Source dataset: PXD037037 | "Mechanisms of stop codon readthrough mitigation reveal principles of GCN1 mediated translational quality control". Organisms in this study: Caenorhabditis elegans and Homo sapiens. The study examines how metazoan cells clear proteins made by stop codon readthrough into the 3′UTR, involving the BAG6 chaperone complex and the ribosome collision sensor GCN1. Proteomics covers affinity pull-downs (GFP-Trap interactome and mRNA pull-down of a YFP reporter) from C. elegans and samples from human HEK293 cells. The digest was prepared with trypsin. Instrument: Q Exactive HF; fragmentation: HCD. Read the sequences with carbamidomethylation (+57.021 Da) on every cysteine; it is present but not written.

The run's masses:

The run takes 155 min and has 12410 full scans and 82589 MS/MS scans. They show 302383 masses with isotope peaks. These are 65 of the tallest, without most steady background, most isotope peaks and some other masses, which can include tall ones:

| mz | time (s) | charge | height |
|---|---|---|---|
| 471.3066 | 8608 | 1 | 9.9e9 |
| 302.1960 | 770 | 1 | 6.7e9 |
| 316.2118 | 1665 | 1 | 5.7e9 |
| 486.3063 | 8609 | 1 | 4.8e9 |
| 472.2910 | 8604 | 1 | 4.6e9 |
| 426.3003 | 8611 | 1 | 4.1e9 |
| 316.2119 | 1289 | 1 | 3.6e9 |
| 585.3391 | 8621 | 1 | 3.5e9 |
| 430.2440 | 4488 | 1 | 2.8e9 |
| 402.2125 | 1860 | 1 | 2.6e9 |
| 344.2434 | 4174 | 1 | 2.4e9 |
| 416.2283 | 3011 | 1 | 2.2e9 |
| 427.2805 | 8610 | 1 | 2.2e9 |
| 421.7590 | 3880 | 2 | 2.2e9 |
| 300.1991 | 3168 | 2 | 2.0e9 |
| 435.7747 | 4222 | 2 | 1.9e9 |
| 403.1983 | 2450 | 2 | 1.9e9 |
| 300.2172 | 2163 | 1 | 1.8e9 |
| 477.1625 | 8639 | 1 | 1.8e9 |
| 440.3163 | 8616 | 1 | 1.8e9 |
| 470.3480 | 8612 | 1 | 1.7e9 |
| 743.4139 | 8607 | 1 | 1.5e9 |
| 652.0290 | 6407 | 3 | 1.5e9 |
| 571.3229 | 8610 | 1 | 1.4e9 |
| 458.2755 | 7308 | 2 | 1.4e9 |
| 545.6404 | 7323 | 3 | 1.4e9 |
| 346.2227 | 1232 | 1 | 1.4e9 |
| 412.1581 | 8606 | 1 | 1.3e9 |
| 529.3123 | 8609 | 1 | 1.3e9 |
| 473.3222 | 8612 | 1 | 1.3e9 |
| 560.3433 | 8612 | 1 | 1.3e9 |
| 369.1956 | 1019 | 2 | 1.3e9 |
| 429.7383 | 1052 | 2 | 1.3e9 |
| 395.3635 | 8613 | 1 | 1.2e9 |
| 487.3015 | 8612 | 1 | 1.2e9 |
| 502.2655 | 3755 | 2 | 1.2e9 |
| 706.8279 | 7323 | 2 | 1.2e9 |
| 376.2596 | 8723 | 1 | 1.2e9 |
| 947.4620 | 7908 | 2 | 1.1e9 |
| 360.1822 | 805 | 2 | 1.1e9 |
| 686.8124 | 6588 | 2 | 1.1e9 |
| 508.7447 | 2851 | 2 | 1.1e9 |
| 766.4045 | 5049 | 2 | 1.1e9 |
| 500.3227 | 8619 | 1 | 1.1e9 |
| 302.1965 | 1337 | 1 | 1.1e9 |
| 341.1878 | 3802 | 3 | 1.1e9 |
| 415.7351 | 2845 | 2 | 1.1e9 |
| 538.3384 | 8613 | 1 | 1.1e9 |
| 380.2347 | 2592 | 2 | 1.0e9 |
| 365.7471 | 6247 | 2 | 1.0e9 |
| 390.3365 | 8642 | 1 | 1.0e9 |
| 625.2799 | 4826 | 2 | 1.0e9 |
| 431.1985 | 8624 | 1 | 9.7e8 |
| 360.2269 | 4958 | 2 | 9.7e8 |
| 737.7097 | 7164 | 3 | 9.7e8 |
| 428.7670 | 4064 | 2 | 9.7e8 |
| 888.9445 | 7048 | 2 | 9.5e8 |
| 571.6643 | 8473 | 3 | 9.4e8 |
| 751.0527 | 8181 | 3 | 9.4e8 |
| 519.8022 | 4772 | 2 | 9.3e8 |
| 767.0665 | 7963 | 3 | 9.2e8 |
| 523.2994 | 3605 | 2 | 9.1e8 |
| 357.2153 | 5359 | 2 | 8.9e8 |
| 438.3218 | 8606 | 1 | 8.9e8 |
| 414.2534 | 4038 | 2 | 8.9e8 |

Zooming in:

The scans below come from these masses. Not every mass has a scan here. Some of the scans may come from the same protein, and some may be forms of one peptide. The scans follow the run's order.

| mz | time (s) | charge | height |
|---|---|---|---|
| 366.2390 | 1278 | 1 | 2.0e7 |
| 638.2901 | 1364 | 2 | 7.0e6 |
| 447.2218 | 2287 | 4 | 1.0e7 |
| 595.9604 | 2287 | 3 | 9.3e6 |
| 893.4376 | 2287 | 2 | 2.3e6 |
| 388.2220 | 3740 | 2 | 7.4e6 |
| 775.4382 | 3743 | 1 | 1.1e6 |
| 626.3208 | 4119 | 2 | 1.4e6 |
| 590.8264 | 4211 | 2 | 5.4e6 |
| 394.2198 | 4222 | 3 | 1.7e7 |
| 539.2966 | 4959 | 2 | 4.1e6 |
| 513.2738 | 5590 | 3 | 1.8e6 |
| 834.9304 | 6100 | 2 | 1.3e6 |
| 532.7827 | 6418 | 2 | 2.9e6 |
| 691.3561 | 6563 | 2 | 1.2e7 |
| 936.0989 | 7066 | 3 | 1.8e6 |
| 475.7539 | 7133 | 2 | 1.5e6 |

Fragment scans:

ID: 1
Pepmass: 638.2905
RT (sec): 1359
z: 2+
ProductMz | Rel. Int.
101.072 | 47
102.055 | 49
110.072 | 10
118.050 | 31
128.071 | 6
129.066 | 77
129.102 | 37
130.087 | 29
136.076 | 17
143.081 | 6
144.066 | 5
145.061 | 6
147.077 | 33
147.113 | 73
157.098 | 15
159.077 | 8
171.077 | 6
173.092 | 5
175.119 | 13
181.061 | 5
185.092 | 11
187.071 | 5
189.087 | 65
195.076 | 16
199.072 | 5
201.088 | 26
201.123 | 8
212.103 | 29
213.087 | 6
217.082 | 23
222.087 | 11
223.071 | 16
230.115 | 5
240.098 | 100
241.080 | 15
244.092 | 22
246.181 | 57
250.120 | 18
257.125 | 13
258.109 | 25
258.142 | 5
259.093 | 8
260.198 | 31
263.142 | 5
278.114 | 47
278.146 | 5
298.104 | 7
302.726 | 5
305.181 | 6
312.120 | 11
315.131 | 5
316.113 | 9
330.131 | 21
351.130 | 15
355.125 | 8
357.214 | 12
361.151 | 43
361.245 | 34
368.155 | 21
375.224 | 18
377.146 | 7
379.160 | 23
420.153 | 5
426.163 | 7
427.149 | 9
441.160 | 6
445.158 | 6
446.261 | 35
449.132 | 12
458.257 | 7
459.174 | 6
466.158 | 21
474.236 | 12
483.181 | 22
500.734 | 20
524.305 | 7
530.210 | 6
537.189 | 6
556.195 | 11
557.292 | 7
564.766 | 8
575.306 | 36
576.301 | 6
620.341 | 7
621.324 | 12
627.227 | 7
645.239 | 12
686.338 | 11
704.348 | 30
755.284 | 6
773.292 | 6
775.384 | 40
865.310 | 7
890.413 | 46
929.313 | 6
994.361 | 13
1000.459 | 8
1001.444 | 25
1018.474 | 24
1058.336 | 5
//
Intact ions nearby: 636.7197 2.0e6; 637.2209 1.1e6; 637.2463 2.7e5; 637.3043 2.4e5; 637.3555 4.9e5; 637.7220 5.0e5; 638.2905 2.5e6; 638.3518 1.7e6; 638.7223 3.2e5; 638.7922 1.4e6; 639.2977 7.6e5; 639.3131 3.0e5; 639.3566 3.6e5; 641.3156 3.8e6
Labelled peaks: [(147.113, "y1 +K"), (246.181, "y2 +V"), (375.224, "y3 +E"), (446.261, "y4 +A"), (575.306, "y5 +E"), (704.348, "y6 +E"), (775.384, "y7 +A"), (890.413, "y8 +D"), (1018.474, "y9 +Q"), (258.109, "b2 +EQ"), (129.102, "y1-H2O"), (130.087, "y1-NH3"), (357.214, "y3-H2O"), (557.292, "y5-H2O"), (686.338, "y6-H2O"), (1000.459, "y9-H2O"), (1001.444, "y9-NH3"), (500.734, "y9-H2O++"), (564.766, "y10-H2O++"), (240.098, "b2-H2O"), (241.080, "b2-NH3"), (368.155, "b3-H2O"), (483.181, "b4-H2O"), (102.055, "a1"), (230.115, "a2"), (298.104, "internal-DAE-H2O"), (312.120, "internal-AEE-H2O"), (315.131, "internal-QDA"), (316.113, "internal-DAE"), (330.131, "internal-AEE"), (445.158, "internal-DAEE"), (459.174, "internal-EEAE"), (101.072, "imm. Q")]
Peptide call: EQQDAEEAEVK
Certainty: near certain, 99%
Could also be: n/a
From: Brix domain-containing protein (lpd-6, O44991)

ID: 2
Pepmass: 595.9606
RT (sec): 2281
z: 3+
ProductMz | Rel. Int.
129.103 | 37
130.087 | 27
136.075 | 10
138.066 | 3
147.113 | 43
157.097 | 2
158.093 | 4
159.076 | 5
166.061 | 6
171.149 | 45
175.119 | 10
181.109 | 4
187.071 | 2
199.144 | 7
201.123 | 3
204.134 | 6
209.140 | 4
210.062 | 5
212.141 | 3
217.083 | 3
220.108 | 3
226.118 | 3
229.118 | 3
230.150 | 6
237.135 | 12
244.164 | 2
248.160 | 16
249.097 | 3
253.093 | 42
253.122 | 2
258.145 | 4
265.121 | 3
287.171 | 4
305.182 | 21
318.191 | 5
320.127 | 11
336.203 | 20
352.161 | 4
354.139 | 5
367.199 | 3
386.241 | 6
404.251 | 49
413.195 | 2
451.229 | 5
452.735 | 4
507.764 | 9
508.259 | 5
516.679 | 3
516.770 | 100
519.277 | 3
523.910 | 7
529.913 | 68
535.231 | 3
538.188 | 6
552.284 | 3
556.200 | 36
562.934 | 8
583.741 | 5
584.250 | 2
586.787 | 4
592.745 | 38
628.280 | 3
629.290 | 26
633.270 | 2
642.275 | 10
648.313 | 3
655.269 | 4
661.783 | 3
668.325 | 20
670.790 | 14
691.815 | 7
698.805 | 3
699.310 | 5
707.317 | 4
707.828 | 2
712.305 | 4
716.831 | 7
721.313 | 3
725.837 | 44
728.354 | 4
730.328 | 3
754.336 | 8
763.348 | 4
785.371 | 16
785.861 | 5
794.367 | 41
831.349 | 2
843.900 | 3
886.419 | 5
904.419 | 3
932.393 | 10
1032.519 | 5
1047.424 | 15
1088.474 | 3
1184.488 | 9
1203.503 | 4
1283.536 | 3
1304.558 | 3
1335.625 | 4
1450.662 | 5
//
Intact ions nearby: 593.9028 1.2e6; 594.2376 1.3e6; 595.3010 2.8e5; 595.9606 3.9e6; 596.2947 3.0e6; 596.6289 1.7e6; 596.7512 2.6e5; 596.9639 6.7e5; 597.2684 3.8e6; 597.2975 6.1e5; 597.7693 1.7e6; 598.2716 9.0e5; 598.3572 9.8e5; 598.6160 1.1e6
Labelled peaks: [(147.113, "y1 +K"), (248.160, "y2 +T"), (305.182, "y3 +G"), (404.251, "y4 +V"), (519.277, "y5 +D"), (763.348, "y7 +DE"), (516.770, "y9++ +LR"), (668.325, "y12++ +TSD"), (1450.662, "y13 +D"), (725.837, "y13++"), (794.367, "y14++ +H"), (529.913, "y14+++"), (843.900, "y15++ +V"), (562.934, "y15+++"), (199.144, "b2 +VV"), (336.203, "b3 +H"), (451.229, "b4 +D"), (226.118, "b4++"), (754.336, "b7 +TSD"), (691.815, "b12++"), (129.103, "y1-H2O"), (130.087, "y1-NH3"), (230.150, "y2-H2O"), (287.171, "y3-H2O"), (386.241, "y4-H2O"), (507.764, "y9-H2O++"), (508.259, "y9-NH3++"), (716.831, "y13-H2O++"), (785.861, "y14-NH3++"), (318.191, "b3-H2O"), (171.149, "a2"), (157.097, "internal-VG"), (159.076, "internal-GT"), (201.123, "internal-DL-CO"), (209.140, "internal-VH-CO"), (217.083, "internal-DT"), (229.118, "internal-DL"), (237.135, "internal-VH"), (253.093, "internal-HD"), (258.145, "internal-VGT"), (352.161, "internal-VHD"), (354.139, "internal-HDT")]
Peptide call: VVHDTSDLRDEDVGTK
Certainty: near certain, 99%
Could also be: n/a
From: T-complex protein 1 subunit gamma (cct-3, Q9N4J8)

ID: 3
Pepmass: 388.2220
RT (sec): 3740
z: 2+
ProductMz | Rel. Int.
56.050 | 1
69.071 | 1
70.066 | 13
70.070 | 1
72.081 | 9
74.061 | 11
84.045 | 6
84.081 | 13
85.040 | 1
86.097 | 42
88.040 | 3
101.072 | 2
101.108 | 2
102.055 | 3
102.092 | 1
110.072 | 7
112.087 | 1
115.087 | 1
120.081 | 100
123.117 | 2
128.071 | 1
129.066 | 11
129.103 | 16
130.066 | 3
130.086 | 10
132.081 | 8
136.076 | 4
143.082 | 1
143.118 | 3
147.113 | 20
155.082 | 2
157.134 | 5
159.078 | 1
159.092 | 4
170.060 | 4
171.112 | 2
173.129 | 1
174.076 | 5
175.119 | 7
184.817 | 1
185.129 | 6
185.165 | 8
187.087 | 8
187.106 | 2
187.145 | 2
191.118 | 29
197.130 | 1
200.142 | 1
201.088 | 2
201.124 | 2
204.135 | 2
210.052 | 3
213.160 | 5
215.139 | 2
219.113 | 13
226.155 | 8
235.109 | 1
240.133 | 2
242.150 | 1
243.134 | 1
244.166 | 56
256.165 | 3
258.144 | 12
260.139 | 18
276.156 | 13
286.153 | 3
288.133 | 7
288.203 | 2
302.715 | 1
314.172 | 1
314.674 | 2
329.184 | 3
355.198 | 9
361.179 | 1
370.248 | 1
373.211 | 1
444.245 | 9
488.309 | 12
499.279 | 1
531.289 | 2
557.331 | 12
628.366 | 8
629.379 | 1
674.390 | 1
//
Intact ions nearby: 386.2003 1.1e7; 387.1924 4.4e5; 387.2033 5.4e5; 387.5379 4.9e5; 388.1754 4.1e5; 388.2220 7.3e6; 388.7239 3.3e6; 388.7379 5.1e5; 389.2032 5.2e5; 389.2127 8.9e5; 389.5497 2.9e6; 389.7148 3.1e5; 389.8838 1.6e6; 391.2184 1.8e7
Labelled peaks: [(147.113, "y1 +K"), (244.166, "y2 +P"), (373.211, "y3 +E"), (444.245, "y4 +A"), (557.331, "y5 +I"), (628.366, "y6 +A"), (219.113, "b2 +FA"), (129.103, "y1-H2O"), (130.086, "y1-NH3"), (226.155, "y2-H2O"), (355.198, "y3-H2O"), (191.118, "a2"), (157.134, "internal-AI-CO"), (185.129, "internal-AI"), (201.088, "internal-AE"), (256.165, "internal-AIA"), (314.172, "internal-IAE"), (70.066, "imm. P"), (84.045, "imm. E-H2O"), (84.081, "imm. K-NH3"), (86.097, "imm. L/I"), (101.108, "imm. K"), (102.055, "imm. E"), (120.081, "imm. F")]
Peptide call: FAIAEPK
Certainty: near certain, 99%
Could also be: n/a
From: leucine--tRNA ligase (lars-2, Q23511)

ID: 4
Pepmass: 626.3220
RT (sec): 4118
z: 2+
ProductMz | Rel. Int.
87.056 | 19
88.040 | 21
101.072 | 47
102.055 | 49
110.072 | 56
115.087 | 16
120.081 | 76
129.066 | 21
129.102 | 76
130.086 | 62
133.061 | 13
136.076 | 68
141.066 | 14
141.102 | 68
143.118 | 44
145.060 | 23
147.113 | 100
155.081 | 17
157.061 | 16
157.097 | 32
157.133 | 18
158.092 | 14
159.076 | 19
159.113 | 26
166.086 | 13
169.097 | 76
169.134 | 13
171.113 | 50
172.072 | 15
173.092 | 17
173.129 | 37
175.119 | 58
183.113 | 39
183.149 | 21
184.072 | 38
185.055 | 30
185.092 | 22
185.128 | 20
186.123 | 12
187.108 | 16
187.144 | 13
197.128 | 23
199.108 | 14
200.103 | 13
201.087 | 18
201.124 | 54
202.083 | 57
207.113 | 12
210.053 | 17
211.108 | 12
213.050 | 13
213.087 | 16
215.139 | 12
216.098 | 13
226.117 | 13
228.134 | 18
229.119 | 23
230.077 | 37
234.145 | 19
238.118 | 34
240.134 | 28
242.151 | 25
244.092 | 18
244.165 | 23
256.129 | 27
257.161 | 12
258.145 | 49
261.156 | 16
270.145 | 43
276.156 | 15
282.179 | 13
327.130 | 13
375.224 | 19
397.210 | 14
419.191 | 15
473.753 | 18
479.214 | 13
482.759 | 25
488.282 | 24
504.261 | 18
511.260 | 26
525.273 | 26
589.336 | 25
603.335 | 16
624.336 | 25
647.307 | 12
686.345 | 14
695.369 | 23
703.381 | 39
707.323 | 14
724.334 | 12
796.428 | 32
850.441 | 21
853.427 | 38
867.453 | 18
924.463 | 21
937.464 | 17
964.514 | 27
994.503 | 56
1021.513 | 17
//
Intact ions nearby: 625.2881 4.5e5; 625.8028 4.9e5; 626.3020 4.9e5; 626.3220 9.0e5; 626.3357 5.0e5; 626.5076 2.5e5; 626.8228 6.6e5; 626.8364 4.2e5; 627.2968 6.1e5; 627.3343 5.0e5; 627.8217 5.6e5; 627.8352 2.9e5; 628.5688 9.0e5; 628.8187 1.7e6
Labelled peaks: [(147.113, "y1 +K"), (488.282, "y6"), (589.336, "y7 +T"), (703.381, "y8 +N"), (850.441, "y9 +F"), (937.464, "y10 +S"), (994.503, "y11 +G"), (145.060, "b2 +SG"), (258.145, "b3 +L"), (129.102, "y1-H2O"), (130.086, "y1-NH3"), (686.345, "y8-NH3"), (240.134, "b3-H2O"), (87.056, "imm. N"), (120.081, "imm. F")]
Peptide call: SGLGSFNTGGGAVK
Certainty: near certain, 99%
Could also be: n/a
From: ATP-dependent RNA helicase glh-4 (glh-4, O76743)

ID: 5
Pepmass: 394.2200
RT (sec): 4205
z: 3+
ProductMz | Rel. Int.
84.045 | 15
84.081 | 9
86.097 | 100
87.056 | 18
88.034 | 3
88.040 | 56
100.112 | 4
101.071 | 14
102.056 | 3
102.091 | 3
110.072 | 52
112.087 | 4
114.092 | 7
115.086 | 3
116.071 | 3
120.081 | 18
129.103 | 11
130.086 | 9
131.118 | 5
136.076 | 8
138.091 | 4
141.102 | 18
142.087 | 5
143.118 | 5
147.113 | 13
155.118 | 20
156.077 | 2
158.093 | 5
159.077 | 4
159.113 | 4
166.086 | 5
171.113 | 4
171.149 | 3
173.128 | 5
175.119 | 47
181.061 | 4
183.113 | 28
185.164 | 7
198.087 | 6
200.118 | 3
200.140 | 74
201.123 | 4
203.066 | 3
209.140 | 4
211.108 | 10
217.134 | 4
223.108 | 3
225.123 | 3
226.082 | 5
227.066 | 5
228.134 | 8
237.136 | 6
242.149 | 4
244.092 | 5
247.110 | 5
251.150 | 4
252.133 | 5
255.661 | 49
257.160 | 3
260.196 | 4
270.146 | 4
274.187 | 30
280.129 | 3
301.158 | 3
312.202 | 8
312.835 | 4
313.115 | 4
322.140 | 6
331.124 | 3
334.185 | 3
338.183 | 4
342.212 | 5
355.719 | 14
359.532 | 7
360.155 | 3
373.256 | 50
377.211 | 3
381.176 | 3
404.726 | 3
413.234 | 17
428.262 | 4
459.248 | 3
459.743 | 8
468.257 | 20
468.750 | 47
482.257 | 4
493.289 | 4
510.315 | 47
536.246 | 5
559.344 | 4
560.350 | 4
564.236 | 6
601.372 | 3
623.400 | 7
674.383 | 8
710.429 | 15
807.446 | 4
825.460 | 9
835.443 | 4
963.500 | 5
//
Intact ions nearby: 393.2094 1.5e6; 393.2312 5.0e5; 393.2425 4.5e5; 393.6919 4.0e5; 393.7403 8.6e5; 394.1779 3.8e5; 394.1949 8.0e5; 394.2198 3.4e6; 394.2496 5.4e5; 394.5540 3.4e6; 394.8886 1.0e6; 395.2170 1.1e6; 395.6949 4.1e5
Labelled peaks: [(175.119, "y1 +R"), (274.187, "y2 +V"), (373.256, "y3 +V"), (510.315, "y4 +H"), (255.661, "y4++"), (623.400, "y5 +L"), (312.202, "y5++"), (710.429, "y6 +S"), (355.719, "y6++"), (825.460, "y7 +D"), (413.234, "y7++"), (228.134, "b2 +NL"), (158.093, "y1-NH3"), (257.160, "y2-NH3"), (493.289, "y4-NH3"), (807.446, "y7-H2O"), (468.257, "y8-H2O++"), (468.750, "y8-NH3++"), (211.108, "b2-NH3"), (338.183, "b3-H2O"), (87.056, "a1"), (200.140, "a2"), (173.128, "internal-SL-CO"), (183.113, "internal-SL-H2O"), (201.123, "internal-SL"), (203.066, "internal-DS"), (209.140, "internal-HV-CO"), (237.136, "internal-HV"), (242.149, "internal-LQ"), (244.092, "internal-QD"), (251.150, "internal-LH"), (313.115, "internal-QDS-H2O"), (331.124, "internal-QDS"), (84.045, "imm. Q-NH3"), (86.097, "imm. L/I"), (88.040, "imm. D"), (101.071, "imm. Q"), (110.072, "imm. H"), (112.087, "imm. R-NH3")]
Peptide call: NLQDSLHVVR
Certainty: near certain, 99%
Could also be: n/a
From: T-complex protein 1 subunit gamma (cct-3, Q9N4J8)

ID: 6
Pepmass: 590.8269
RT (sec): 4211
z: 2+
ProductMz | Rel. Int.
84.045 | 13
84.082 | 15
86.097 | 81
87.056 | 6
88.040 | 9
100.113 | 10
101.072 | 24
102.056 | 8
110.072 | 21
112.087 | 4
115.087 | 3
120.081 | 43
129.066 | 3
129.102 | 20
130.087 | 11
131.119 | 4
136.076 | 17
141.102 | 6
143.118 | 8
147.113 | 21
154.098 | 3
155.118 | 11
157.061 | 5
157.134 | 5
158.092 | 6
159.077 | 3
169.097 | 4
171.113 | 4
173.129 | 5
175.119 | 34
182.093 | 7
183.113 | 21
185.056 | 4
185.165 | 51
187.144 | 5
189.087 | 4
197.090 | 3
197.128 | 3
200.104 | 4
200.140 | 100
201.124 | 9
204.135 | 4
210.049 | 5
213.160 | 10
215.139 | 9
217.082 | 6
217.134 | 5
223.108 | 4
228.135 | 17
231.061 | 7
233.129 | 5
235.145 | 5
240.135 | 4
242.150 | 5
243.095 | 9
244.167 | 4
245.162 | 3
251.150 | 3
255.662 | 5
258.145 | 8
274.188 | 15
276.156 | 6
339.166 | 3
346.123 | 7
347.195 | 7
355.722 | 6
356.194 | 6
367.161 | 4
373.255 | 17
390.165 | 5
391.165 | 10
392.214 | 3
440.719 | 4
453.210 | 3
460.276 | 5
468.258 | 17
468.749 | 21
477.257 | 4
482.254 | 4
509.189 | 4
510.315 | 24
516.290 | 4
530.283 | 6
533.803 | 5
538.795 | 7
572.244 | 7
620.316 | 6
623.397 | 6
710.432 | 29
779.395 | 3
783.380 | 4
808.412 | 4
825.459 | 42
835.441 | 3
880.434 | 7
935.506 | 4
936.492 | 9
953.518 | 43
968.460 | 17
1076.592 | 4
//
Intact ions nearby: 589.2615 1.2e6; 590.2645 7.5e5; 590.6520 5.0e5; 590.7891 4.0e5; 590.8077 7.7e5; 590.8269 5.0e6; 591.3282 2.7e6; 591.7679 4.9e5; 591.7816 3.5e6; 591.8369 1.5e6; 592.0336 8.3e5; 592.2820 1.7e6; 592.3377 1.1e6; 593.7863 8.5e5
The same neutral mass as scan 5, in a different charge state and at about the same time. Shared peaks include scan 5's y1, y2, y3, y4, y5, y6, y6++ and y7.
Labelled peaks: [(175.119, "y1 +R"), (274.188, "y2 +V"), (373.255, "y3 +V"), (510.315, "y4 +H"), (623.397, "y5 +L"), (710.432, "y6 +S"), (355.722, "y6++"), (825.459, "y7 +D"), (953.518, "y8 +Q"), (533.803, "y9++ +L"), (228.135, "b2 +NL"), (356.194, "b3 +Q"), (158.092, "y1-NH3"), (935.506, "y8-H2O"), (936.492, "y8-NH3"), (468.258, "y8-H2O++"), (468.749, "y8-NH3++"), (339.166, "b3-NH3"), (453.210, "b4-H2O"), (87.056, "a1"), (200.140, "a2"), (173.129, "internal-SL-CO"), (183.113, "internal-SL-H2O"), (201.124, "internal-SL"), (242.150, "internal-LQ"), (251.150, "internal-LH"), (84.045, "imm. Q-NH3"), (86.097, "imm. L/I"), (88.040, "imm. D"), (101.072, "imm. Q"), (110.072, "imm. H"), (112.087, "imm. R-NH3")]
Peptide call: NLQDSLHVVR
Certainty: near certain, 99%
Could also be: n/a
From: T-complex protein 1 subunit gamma (cct-3, Q9N4J8)

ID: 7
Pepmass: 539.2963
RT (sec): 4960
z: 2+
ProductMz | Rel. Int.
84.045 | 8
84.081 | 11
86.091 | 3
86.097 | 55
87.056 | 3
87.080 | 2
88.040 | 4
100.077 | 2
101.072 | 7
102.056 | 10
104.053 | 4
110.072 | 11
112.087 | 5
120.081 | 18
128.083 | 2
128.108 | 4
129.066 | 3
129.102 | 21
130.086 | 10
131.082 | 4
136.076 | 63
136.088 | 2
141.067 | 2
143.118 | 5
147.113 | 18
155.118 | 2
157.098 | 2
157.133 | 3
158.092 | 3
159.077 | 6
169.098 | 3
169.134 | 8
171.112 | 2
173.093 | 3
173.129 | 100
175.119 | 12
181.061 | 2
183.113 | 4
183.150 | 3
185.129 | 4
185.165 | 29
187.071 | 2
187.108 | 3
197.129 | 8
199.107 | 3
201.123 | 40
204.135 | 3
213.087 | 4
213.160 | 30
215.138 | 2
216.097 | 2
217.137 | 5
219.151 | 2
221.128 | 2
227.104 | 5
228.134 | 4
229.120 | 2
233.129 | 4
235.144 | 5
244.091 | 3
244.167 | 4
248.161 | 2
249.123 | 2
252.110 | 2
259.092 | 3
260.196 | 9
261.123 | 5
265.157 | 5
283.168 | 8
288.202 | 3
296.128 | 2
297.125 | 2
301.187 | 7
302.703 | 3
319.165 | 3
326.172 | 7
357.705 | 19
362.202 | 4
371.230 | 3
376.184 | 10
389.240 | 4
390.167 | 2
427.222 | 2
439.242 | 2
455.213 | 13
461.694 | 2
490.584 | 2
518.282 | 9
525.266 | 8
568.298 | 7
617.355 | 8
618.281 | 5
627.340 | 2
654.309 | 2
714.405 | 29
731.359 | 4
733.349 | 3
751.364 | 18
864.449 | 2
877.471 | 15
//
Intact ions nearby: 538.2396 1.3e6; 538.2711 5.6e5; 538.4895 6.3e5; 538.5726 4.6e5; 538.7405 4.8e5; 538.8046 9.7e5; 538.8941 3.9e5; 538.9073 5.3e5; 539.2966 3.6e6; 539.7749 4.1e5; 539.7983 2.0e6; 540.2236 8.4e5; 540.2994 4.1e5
Labelled peaks: [(147.113, "y1 +K"), (260.196, "y2 +L"), (389.240, "y3 +E"), (518.282, "y4 +E"), (617.355, "y5 +V"), (714.405, "y6 +P"), (357.705, "y6++"), (877.471, "y7 +Y"), (439.242, "y7++"), (201.123, "b2 +TV"), (129.102, "y1-H2O"), (130.086, "y1-NH3"), (371.230, "y3-H2O"), (183.113, "b2-H2O"), (173.129, "a2"), (169.134, "internal-PV-CO"), (197.129, "internal-PV"), (229.120, "internal-VE"), (233.129, "internal-YP-CO"), (259.092, "internal-EE"), (261.123, "internal-YP"), (326.172, "internal-PVE"), (455.213, "internal-PVEE"), (568.298, "internal-PVEEL"), (84.045, "imm. E-H2O"), (84.081, "imm. K-NH3"), (86.097, "imm. L/I"), (102.056, "imm. E"), (136.076, "imm. Y")]
Peptide call: TVYPVEELK
Certainty: near certain, 99%
Could also be: n/a
From: LIM and SH3 domain protein F42H10.3 (F42H10.3, P34416)

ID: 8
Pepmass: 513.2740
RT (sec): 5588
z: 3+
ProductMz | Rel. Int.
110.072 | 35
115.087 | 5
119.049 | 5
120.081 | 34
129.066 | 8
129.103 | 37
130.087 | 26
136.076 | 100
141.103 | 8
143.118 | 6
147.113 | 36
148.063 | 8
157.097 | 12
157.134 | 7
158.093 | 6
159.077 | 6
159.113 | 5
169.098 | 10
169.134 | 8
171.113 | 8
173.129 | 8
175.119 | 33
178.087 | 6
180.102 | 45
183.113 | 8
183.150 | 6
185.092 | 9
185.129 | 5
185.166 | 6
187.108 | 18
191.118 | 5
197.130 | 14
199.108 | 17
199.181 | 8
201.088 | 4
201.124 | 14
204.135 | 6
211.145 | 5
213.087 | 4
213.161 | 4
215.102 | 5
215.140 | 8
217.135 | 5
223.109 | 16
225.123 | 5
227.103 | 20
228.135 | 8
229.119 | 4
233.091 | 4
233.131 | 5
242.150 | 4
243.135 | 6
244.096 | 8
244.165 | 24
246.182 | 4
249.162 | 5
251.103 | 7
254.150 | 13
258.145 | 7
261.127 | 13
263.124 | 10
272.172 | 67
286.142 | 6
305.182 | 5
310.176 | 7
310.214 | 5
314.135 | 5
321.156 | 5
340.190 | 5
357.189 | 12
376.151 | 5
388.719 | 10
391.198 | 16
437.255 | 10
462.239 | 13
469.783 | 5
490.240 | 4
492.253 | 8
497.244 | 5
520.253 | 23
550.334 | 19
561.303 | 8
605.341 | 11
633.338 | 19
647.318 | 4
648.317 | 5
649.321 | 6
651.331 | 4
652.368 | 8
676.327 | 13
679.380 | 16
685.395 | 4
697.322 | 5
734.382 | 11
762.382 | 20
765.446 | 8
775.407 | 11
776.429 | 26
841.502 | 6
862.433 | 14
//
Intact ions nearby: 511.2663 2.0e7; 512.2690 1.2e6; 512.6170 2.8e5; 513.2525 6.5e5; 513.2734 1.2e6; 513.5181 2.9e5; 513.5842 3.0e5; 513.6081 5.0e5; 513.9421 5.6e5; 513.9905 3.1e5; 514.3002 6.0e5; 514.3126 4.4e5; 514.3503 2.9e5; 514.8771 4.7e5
Labelled peaks: [(175.119, "y1 +R"), (437.255, "y3 +VY"), (550.334, "y4 +I"), (679.380, "y5 +E"), (340.190, "y5++"), (776.429, "y6 +P"), (388.719, "y6++"), (357.189, "b3 +RAE"), (520.253, "b4 +Y"), (633.338, "b5 +L"), (762.382, "b6 +E"), (158.093, "y1-NH3"), (321.156, "y2-NH3"), (647.318, "y10-NH3++"), (605.341, "a5"), (734.382, "a6"), (136.076, "imm. Y")]
Peptide call: RAEYLEPEIVYR
Certainty: near certain, 99%
Could also be: n/a
From: dolichyl-phosphate beta-glucosyltransferase (algn-5, Q8WSL9)

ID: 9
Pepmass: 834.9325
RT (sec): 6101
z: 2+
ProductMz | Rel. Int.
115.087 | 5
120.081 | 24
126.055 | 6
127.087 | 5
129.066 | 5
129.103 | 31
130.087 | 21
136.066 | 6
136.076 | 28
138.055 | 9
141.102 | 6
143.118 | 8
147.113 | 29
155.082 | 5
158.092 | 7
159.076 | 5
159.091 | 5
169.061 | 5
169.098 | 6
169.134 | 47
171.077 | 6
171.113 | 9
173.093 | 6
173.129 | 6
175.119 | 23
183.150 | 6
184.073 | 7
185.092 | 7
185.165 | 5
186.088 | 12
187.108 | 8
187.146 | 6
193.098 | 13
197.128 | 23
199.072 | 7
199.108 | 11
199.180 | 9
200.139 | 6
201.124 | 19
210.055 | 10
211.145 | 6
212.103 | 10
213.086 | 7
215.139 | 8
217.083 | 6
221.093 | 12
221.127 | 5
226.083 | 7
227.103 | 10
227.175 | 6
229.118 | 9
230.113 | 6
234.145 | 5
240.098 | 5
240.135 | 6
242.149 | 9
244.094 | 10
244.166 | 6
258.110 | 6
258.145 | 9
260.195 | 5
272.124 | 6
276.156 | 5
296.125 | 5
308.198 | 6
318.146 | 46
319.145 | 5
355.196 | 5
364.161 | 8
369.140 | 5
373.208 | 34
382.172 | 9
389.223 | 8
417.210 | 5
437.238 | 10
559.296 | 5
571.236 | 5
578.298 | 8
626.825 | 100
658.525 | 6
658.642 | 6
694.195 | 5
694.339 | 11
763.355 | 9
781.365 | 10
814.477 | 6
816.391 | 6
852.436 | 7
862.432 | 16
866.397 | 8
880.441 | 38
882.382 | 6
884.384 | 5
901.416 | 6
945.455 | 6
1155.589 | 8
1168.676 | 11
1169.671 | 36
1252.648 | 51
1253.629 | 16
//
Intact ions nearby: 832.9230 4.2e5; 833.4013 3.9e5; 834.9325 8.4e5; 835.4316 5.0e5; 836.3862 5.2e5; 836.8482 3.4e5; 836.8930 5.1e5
Labelled peaks: [(147.113, "y1 +K"), (276.156, "y2 +E"), (373.208, "y3 +P"), (945.455, "y8"), (1155.589, "y10 +PI"), (578.298, "y10++"), (1252.648, "y11 +P"), (626.825, "y11++"), (221.093, "b2 +GY"), (318.146, "b3 +P"), (417.210, "b4 +V"), (129.103, "y1-H2O"), (130.087, "y1-NH3"), (258.145, "y2-H2O"), (355.196, "y3-H2O"), (193.098, "a2"), (308.198, "internal-PPI"), (437.238, "internal-PPIE"), (694.339, "internal-PPIEQE"), (136.076, "imm. Y")]
Peptide call: GYPVPPIEQESVPEK
Certainty: very likely, 90%
Could also be: n/a
From: IntraMembrane Protease (IMPAS) family (imp-1, Q564X0)

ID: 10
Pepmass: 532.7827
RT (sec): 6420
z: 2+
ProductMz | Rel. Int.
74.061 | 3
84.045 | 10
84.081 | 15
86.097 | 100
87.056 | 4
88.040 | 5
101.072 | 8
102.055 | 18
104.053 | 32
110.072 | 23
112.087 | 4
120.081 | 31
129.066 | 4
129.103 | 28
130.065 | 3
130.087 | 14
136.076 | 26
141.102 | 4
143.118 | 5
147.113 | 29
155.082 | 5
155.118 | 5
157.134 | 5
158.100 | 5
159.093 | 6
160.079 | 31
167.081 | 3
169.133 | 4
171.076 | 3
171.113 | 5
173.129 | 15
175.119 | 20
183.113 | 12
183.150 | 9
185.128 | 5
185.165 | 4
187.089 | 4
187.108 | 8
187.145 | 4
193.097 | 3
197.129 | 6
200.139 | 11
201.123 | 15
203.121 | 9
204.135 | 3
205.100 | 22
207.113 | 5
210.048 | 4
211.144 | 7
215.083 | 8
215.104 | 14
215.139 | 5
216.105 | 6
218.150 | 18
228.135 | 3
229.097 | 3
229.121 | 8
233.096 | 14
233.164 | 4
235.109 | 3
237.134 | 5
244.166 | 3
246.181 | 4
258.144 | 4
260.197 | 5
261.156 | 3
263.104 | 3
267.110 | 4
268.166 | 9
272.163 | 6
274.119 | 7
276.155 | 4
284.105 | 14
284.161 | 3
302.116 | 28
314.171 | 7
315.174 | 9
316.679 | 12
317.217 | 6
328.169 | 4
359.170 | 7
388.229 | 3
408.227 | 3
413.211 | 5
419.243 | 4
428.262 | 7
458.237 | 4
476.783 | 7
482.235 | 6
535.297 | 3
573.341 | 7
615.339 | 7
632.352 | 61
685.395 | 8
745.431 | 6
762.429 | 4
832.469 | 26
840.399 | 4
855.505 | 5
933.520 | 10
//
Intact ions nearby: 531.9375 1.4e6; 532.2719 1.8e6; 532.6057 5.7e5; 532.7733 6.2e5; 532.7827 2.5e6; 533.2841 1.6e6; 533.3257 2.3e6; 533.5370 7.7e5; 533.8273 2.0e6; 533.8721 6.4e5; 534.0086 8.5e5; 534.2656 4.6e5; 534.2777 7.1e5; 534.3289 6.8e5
Labelled peaks: [(175.119, "y1 +R"), (388.229, "y3 +NV"), (535.297, "y4 +F"), (632.352, "y5 +P"), (316.679, "y5++"), (745.431, "y6 +L"), (832.469, "y7 +S"), (933.520, "y8 +T"), (233.096, "b2 +MT"), (408.227, "y7-NH3++"), (215.083, "b2-H2O"), (302.116, "b3-H2O"), (205.100, "a2"), (359.170, "internal-PFN"), (458.237, "internal-PFNV"), (74.061, "imm. T"), (86.097, "imm. L/I"), (87.056, "imm. N"), (104.053, "imm. M"), (112.087, "imm. R-NH3"), (120.081, "imm. F")]
Peptide call: MTSLPFNVR
Certainty: near certain, 99%
Could also be: n/a
From: Metaxin-2 homolog (mtx-2, P34599)

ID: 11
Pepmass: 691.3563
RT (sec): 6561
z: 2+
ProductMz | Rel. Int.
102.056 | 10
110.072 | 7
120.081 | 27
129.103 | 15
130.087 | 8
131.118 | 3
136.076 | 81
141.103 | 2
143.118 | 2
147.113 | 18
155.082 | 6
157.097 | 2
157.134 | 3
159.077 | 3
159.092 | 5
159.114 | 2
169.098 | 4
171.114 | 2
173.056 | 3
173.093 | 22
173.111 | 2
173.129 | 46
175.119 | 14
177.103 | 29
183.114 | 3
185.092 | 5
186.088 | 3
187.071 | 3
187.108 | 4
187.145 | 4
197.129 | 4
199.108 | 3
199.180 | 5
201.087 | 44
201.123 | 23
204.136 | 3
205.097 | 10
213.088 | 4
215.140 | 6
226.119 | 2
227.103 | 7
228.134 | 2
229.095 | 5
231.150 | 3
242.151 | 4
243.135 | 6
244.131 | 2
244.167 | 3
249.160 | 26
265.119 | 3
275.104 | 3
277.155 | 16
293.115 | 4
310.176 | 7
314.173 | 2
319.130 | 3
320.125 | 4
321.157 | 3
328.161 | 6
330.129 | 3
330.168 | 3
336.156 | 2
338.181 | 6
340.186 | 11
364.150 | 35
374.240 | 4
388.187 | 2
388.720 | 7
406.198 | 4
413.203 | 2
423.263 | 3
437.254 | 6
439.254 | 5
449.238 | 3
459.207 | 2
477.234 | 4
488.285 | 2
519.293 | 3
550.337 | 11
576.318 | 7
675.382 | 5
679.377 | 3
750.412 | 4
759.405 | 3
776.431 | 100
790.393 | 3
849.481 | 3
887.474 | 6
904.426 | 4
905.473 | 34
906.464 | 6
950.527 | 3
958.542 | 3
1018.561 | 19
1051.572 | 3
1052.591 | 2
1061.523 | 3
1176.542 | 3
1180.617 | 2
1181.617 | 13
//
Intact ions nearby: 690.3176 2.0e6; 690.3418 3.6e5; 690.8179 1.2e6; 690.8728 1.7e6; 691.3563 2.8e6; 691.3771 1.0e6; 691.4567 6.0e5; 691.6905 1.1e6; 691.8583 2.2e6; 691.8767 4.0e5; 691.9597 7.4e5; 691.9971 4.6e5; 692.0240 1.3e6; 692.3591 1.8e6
Compared with scan 8, the neutral mass is about 156.10 Da lighter. The peaks in common include scan 8's y1, y3, y4, y5, y6 and y6++. Shifted by that mass: that scan's b3 to 201.087 (b2 here), b4 to 364.150 (b3 here), b5 to 477.234 (b4 here).
Labelled peaks: [(175.119, "y1 +R"), (338.181, "y2 +Y"), (437.254, "y3 +V"), (550.337, "y4 +I"), (679.377, "y5 +E"), (776.431, "y6 +P"), (388.720, "y6++"), (905.473, "y7 +E"), (1018.561, "y8 +L"), (1181.617, "y9 +Y"), (201.087, "b2 +AE"), (364.150, "b3 +Y"), (477.234, "b4 +L"), (321.157, "y2-NH3"), (759.405, "y6-NH3"), (887.474, "y7-H2O"), (173.093, "a2"), (336.156, "a3"), (449.238, "a4"), (199.108, "internal-EP-CO"), (215.140, "internal-LE-CO"), (227.103, "internal-EP"), (243.135, "internal-LE"), (249.160, "internal-YL-CO"), (265.119, "internal-EY-CO"), (275.104, "internal-EY-H2O"), (277.155, "internal-YL"), (293.115, "internal-EY"), (340.186, "internal-LEP"), (388.187, "internal-EYL-H2O"), (406.198, "internal-EYL"), (439.254, "internal-PEIV"), (102.056, "imm. E"), (136.076, "imm. Y")]
Peptide call: AEYLEPEIVYR
Certainty: near certain, 99%
Could also be: n/a
From: dolichyl-phosphate beta-glucosyltransferase (algn-5, Q8WSL9)

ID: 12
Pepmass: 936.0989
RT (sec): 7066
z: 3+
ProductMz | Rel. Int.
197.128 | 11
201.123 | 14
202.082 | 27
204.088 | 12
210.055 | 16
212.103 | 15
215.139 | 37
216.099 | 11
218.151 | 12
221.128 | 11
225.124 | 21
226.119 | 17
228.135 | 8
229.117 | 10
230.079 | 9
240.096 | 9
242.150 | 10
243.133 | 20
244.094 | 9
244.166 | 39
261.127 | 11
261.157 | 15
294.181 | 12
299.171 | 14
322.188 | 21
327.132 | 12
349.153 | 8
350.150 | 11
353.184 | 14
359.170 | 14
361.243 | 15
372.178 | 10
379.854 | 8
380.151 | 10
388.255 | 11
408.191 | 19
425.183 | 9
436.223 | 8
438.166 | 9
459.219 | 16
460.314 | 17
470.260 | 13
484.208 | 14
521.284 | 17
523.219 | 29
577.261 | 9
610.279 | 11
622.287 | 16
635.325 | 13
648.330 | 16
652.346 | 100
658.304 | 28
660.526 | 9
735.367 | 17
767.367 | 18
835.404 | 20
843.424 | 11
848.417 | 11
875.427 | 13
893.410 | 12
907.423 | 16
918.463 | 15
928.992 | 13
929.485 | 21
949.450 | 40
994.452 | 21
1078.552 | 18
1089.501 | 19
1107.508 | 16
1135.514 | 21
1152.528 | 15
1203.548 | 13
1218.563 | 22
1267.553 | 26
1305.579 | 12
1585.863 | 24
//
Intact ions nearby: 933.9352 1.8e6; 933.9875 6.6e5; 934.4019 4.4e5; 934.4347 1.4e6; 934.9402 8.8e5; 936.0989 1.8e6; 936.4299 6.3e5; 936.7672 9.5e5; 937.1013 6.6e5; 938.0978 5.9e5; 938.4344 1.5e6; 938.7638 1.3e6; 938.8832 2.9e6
Labelled peaks: [(261.157, "y2 +NK"), (408.191, "y3 +M(ox)"), (523.219, "y4 +D"), (622.287, "y5 +V"), (735.367, "y6 +L"), (907.423, "y8 +GD"), (994.452, "y9 +S"), (1152.528, "y11 +GT"), (1267.553, "y12 +D"), (322.188, "b3 +AIH"), (521.284, "b5 +AQ"), (635.325, "b6 +N"), (835.404, "b8 +AE"), (949.450, "b9 +N"), (1135.514, "b10 +W"), (459.219, "y4-CH4SO"), (843.424, "y8-CH4SO"), (1203.548, "y12-CH4SO"), (1218.563, "b11-H2O"), (610.279, "b11-NH3++")]
Peptide call: AIHAQNAENWTFGVDGTSGDLVDM(ox)NK
Certainty: near certain, 99%
Could also be: n/a
From: T-complex protein 1 subunit gamma (cct-3, Q9N4J8)

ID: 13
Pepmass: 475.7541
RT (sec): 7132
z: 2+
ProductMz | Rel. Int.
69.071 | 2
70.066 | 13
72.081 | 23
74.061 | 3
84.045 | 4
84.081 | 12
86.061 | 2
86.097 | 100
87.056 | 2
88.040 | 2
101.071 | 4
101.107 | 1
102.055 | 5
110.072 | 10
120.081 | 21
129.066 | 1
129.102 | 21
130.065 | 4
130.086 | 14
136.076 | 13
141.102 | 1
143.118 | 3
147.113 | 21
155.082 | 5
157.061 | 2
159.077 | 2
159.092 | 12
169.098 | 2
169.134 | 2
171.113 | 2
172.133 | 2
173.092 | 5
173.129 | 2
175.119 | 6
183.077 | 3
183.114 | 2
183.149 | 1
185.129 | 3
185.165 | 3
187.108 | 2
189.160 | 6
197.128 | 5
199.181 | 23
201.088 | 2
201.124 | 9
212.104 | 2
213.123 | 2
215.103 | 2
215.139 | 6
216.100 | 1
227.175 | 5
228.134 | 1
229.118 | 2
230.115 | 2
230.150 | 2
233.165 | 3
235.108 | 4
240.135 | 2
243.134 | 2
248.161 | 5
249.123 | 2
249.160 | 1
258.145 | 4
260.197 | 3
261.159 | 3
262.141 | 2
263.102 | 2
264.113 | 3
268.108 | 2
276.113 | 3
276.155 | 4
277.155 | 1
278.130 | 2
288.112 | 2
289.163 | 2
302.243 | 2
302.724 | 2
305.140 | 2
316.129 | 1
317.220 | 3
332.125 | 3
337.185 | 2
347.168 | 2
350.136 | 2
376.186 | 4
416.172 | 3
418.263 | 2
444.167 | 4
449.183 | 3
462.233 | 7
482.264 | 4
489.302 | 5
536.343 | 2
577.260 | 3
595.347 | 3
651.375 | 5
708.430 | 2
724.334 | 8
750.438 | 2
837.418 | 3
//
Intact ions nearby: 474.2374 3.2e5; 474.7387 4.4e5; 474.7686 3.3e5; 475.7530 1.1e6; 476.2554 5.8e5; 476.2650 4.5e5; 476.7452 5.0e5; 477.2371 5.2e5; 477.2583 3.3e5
Labelled peaks: [(147.113, "y1 +K"), (276.155, "y2 +E"), (462.233, "y3 +W"), (577.260, "y4 +D"), (724.334, "y5 +F"), (837.418, "y6 +L"), (227.175, "b2 +IL"), (129.102, "y1-H2O"), (130.086, "y1-NH3"), (258.145, "y2-H2O"), (199.181, "a2"), (233.165, "internal-LF-CO"), (235.108, "internal-FD-CO"), (261.159, "internal-LF"), (263.102, "internal-FD"), (316.129, "internal-WE"), (376.186, "internal-LFD"), (449.183, "internal-FDW"), (84.045, "imm. E-H2O"), (84.081, "imm. K-NH3"), (86.097, "imm. L/I"), (88.040, "imm. D"), (101.107, "imm. K"), (102.055, "imm. E"), (120.081, "imm. F"), (159.092, "imm. W")]
Peptide call: ILFDWEK
Certainty: near certain, 99%
Could also be: n/a
From: leucine--tRNA ligase (lars-2, Q23511)

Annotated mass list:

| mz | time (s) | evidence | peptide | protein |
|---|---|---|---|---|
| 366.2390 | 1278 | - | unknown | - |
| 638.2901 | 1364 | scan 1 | EQQDAEEAEVK | lpd-6 |
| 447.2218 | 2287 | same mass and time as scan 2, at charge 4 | VVHDTSDLRDEDVGTK | cct-3 |
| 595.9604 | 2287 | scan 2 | VVHDTSDLRDEDVGTK | cct-3 |
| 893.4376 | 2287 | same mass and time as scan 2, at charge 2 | VVHDTSDLRDEDVGTK | cct-3 |
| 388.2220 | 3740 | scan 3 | FAIAEPK | lars-2 |
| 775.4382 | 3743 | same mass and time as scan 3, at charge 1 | FAIAEPK | lars-2 |
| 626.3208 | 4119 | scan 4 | SGLGSFNTGGGAVK | glh-4 |
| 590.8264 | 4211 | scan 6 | NLQDSLHVVR | cct-3 |
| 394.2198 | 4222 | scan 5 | NLQDSLHVVR | cct-3 |
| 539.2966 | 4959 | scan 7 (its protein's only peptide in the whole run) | TVYPVEELK | F42H10.3 (rests on one peptide) |
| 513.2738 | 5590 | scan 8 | RAEYLEPEIVYR | algn-5 |
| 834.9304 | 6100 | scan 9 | GYPVPPIEQESVPEK | imp-1 |
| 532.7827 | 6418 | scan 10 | MTSLPFNVR | mtx-2 |
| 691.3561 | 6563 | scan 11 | AEYLEPEIVYR | algn-5 |
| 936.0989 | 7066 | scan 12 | AIHAQNAENWTFGVDGTSGDLVDM(ox)NK | cct-3 |
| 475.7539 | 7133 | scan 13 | ILFDWEK | lars-2 |

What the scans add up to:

- Scans 2, 5, 6 and 12: 3 peptides of T-complex protein 1 subunit gamma (cct-3, Q9N4J8). These scans cover residues 334-349, 392-401 and 470-495 of its 543 residues.
- Scans 3 and 13: 2 peptides of leucine--tRNA ligase (lars-2, Q23511). These scans cover residues 141-147 and 354-360 of its 859 residues.
- Scans 8 and 11: 2 peptides of dolichyl-phosphate beta-glucosyltransferase (algn-5, Q8WSL9). These scans cover residues 44-55 of its 339 residues.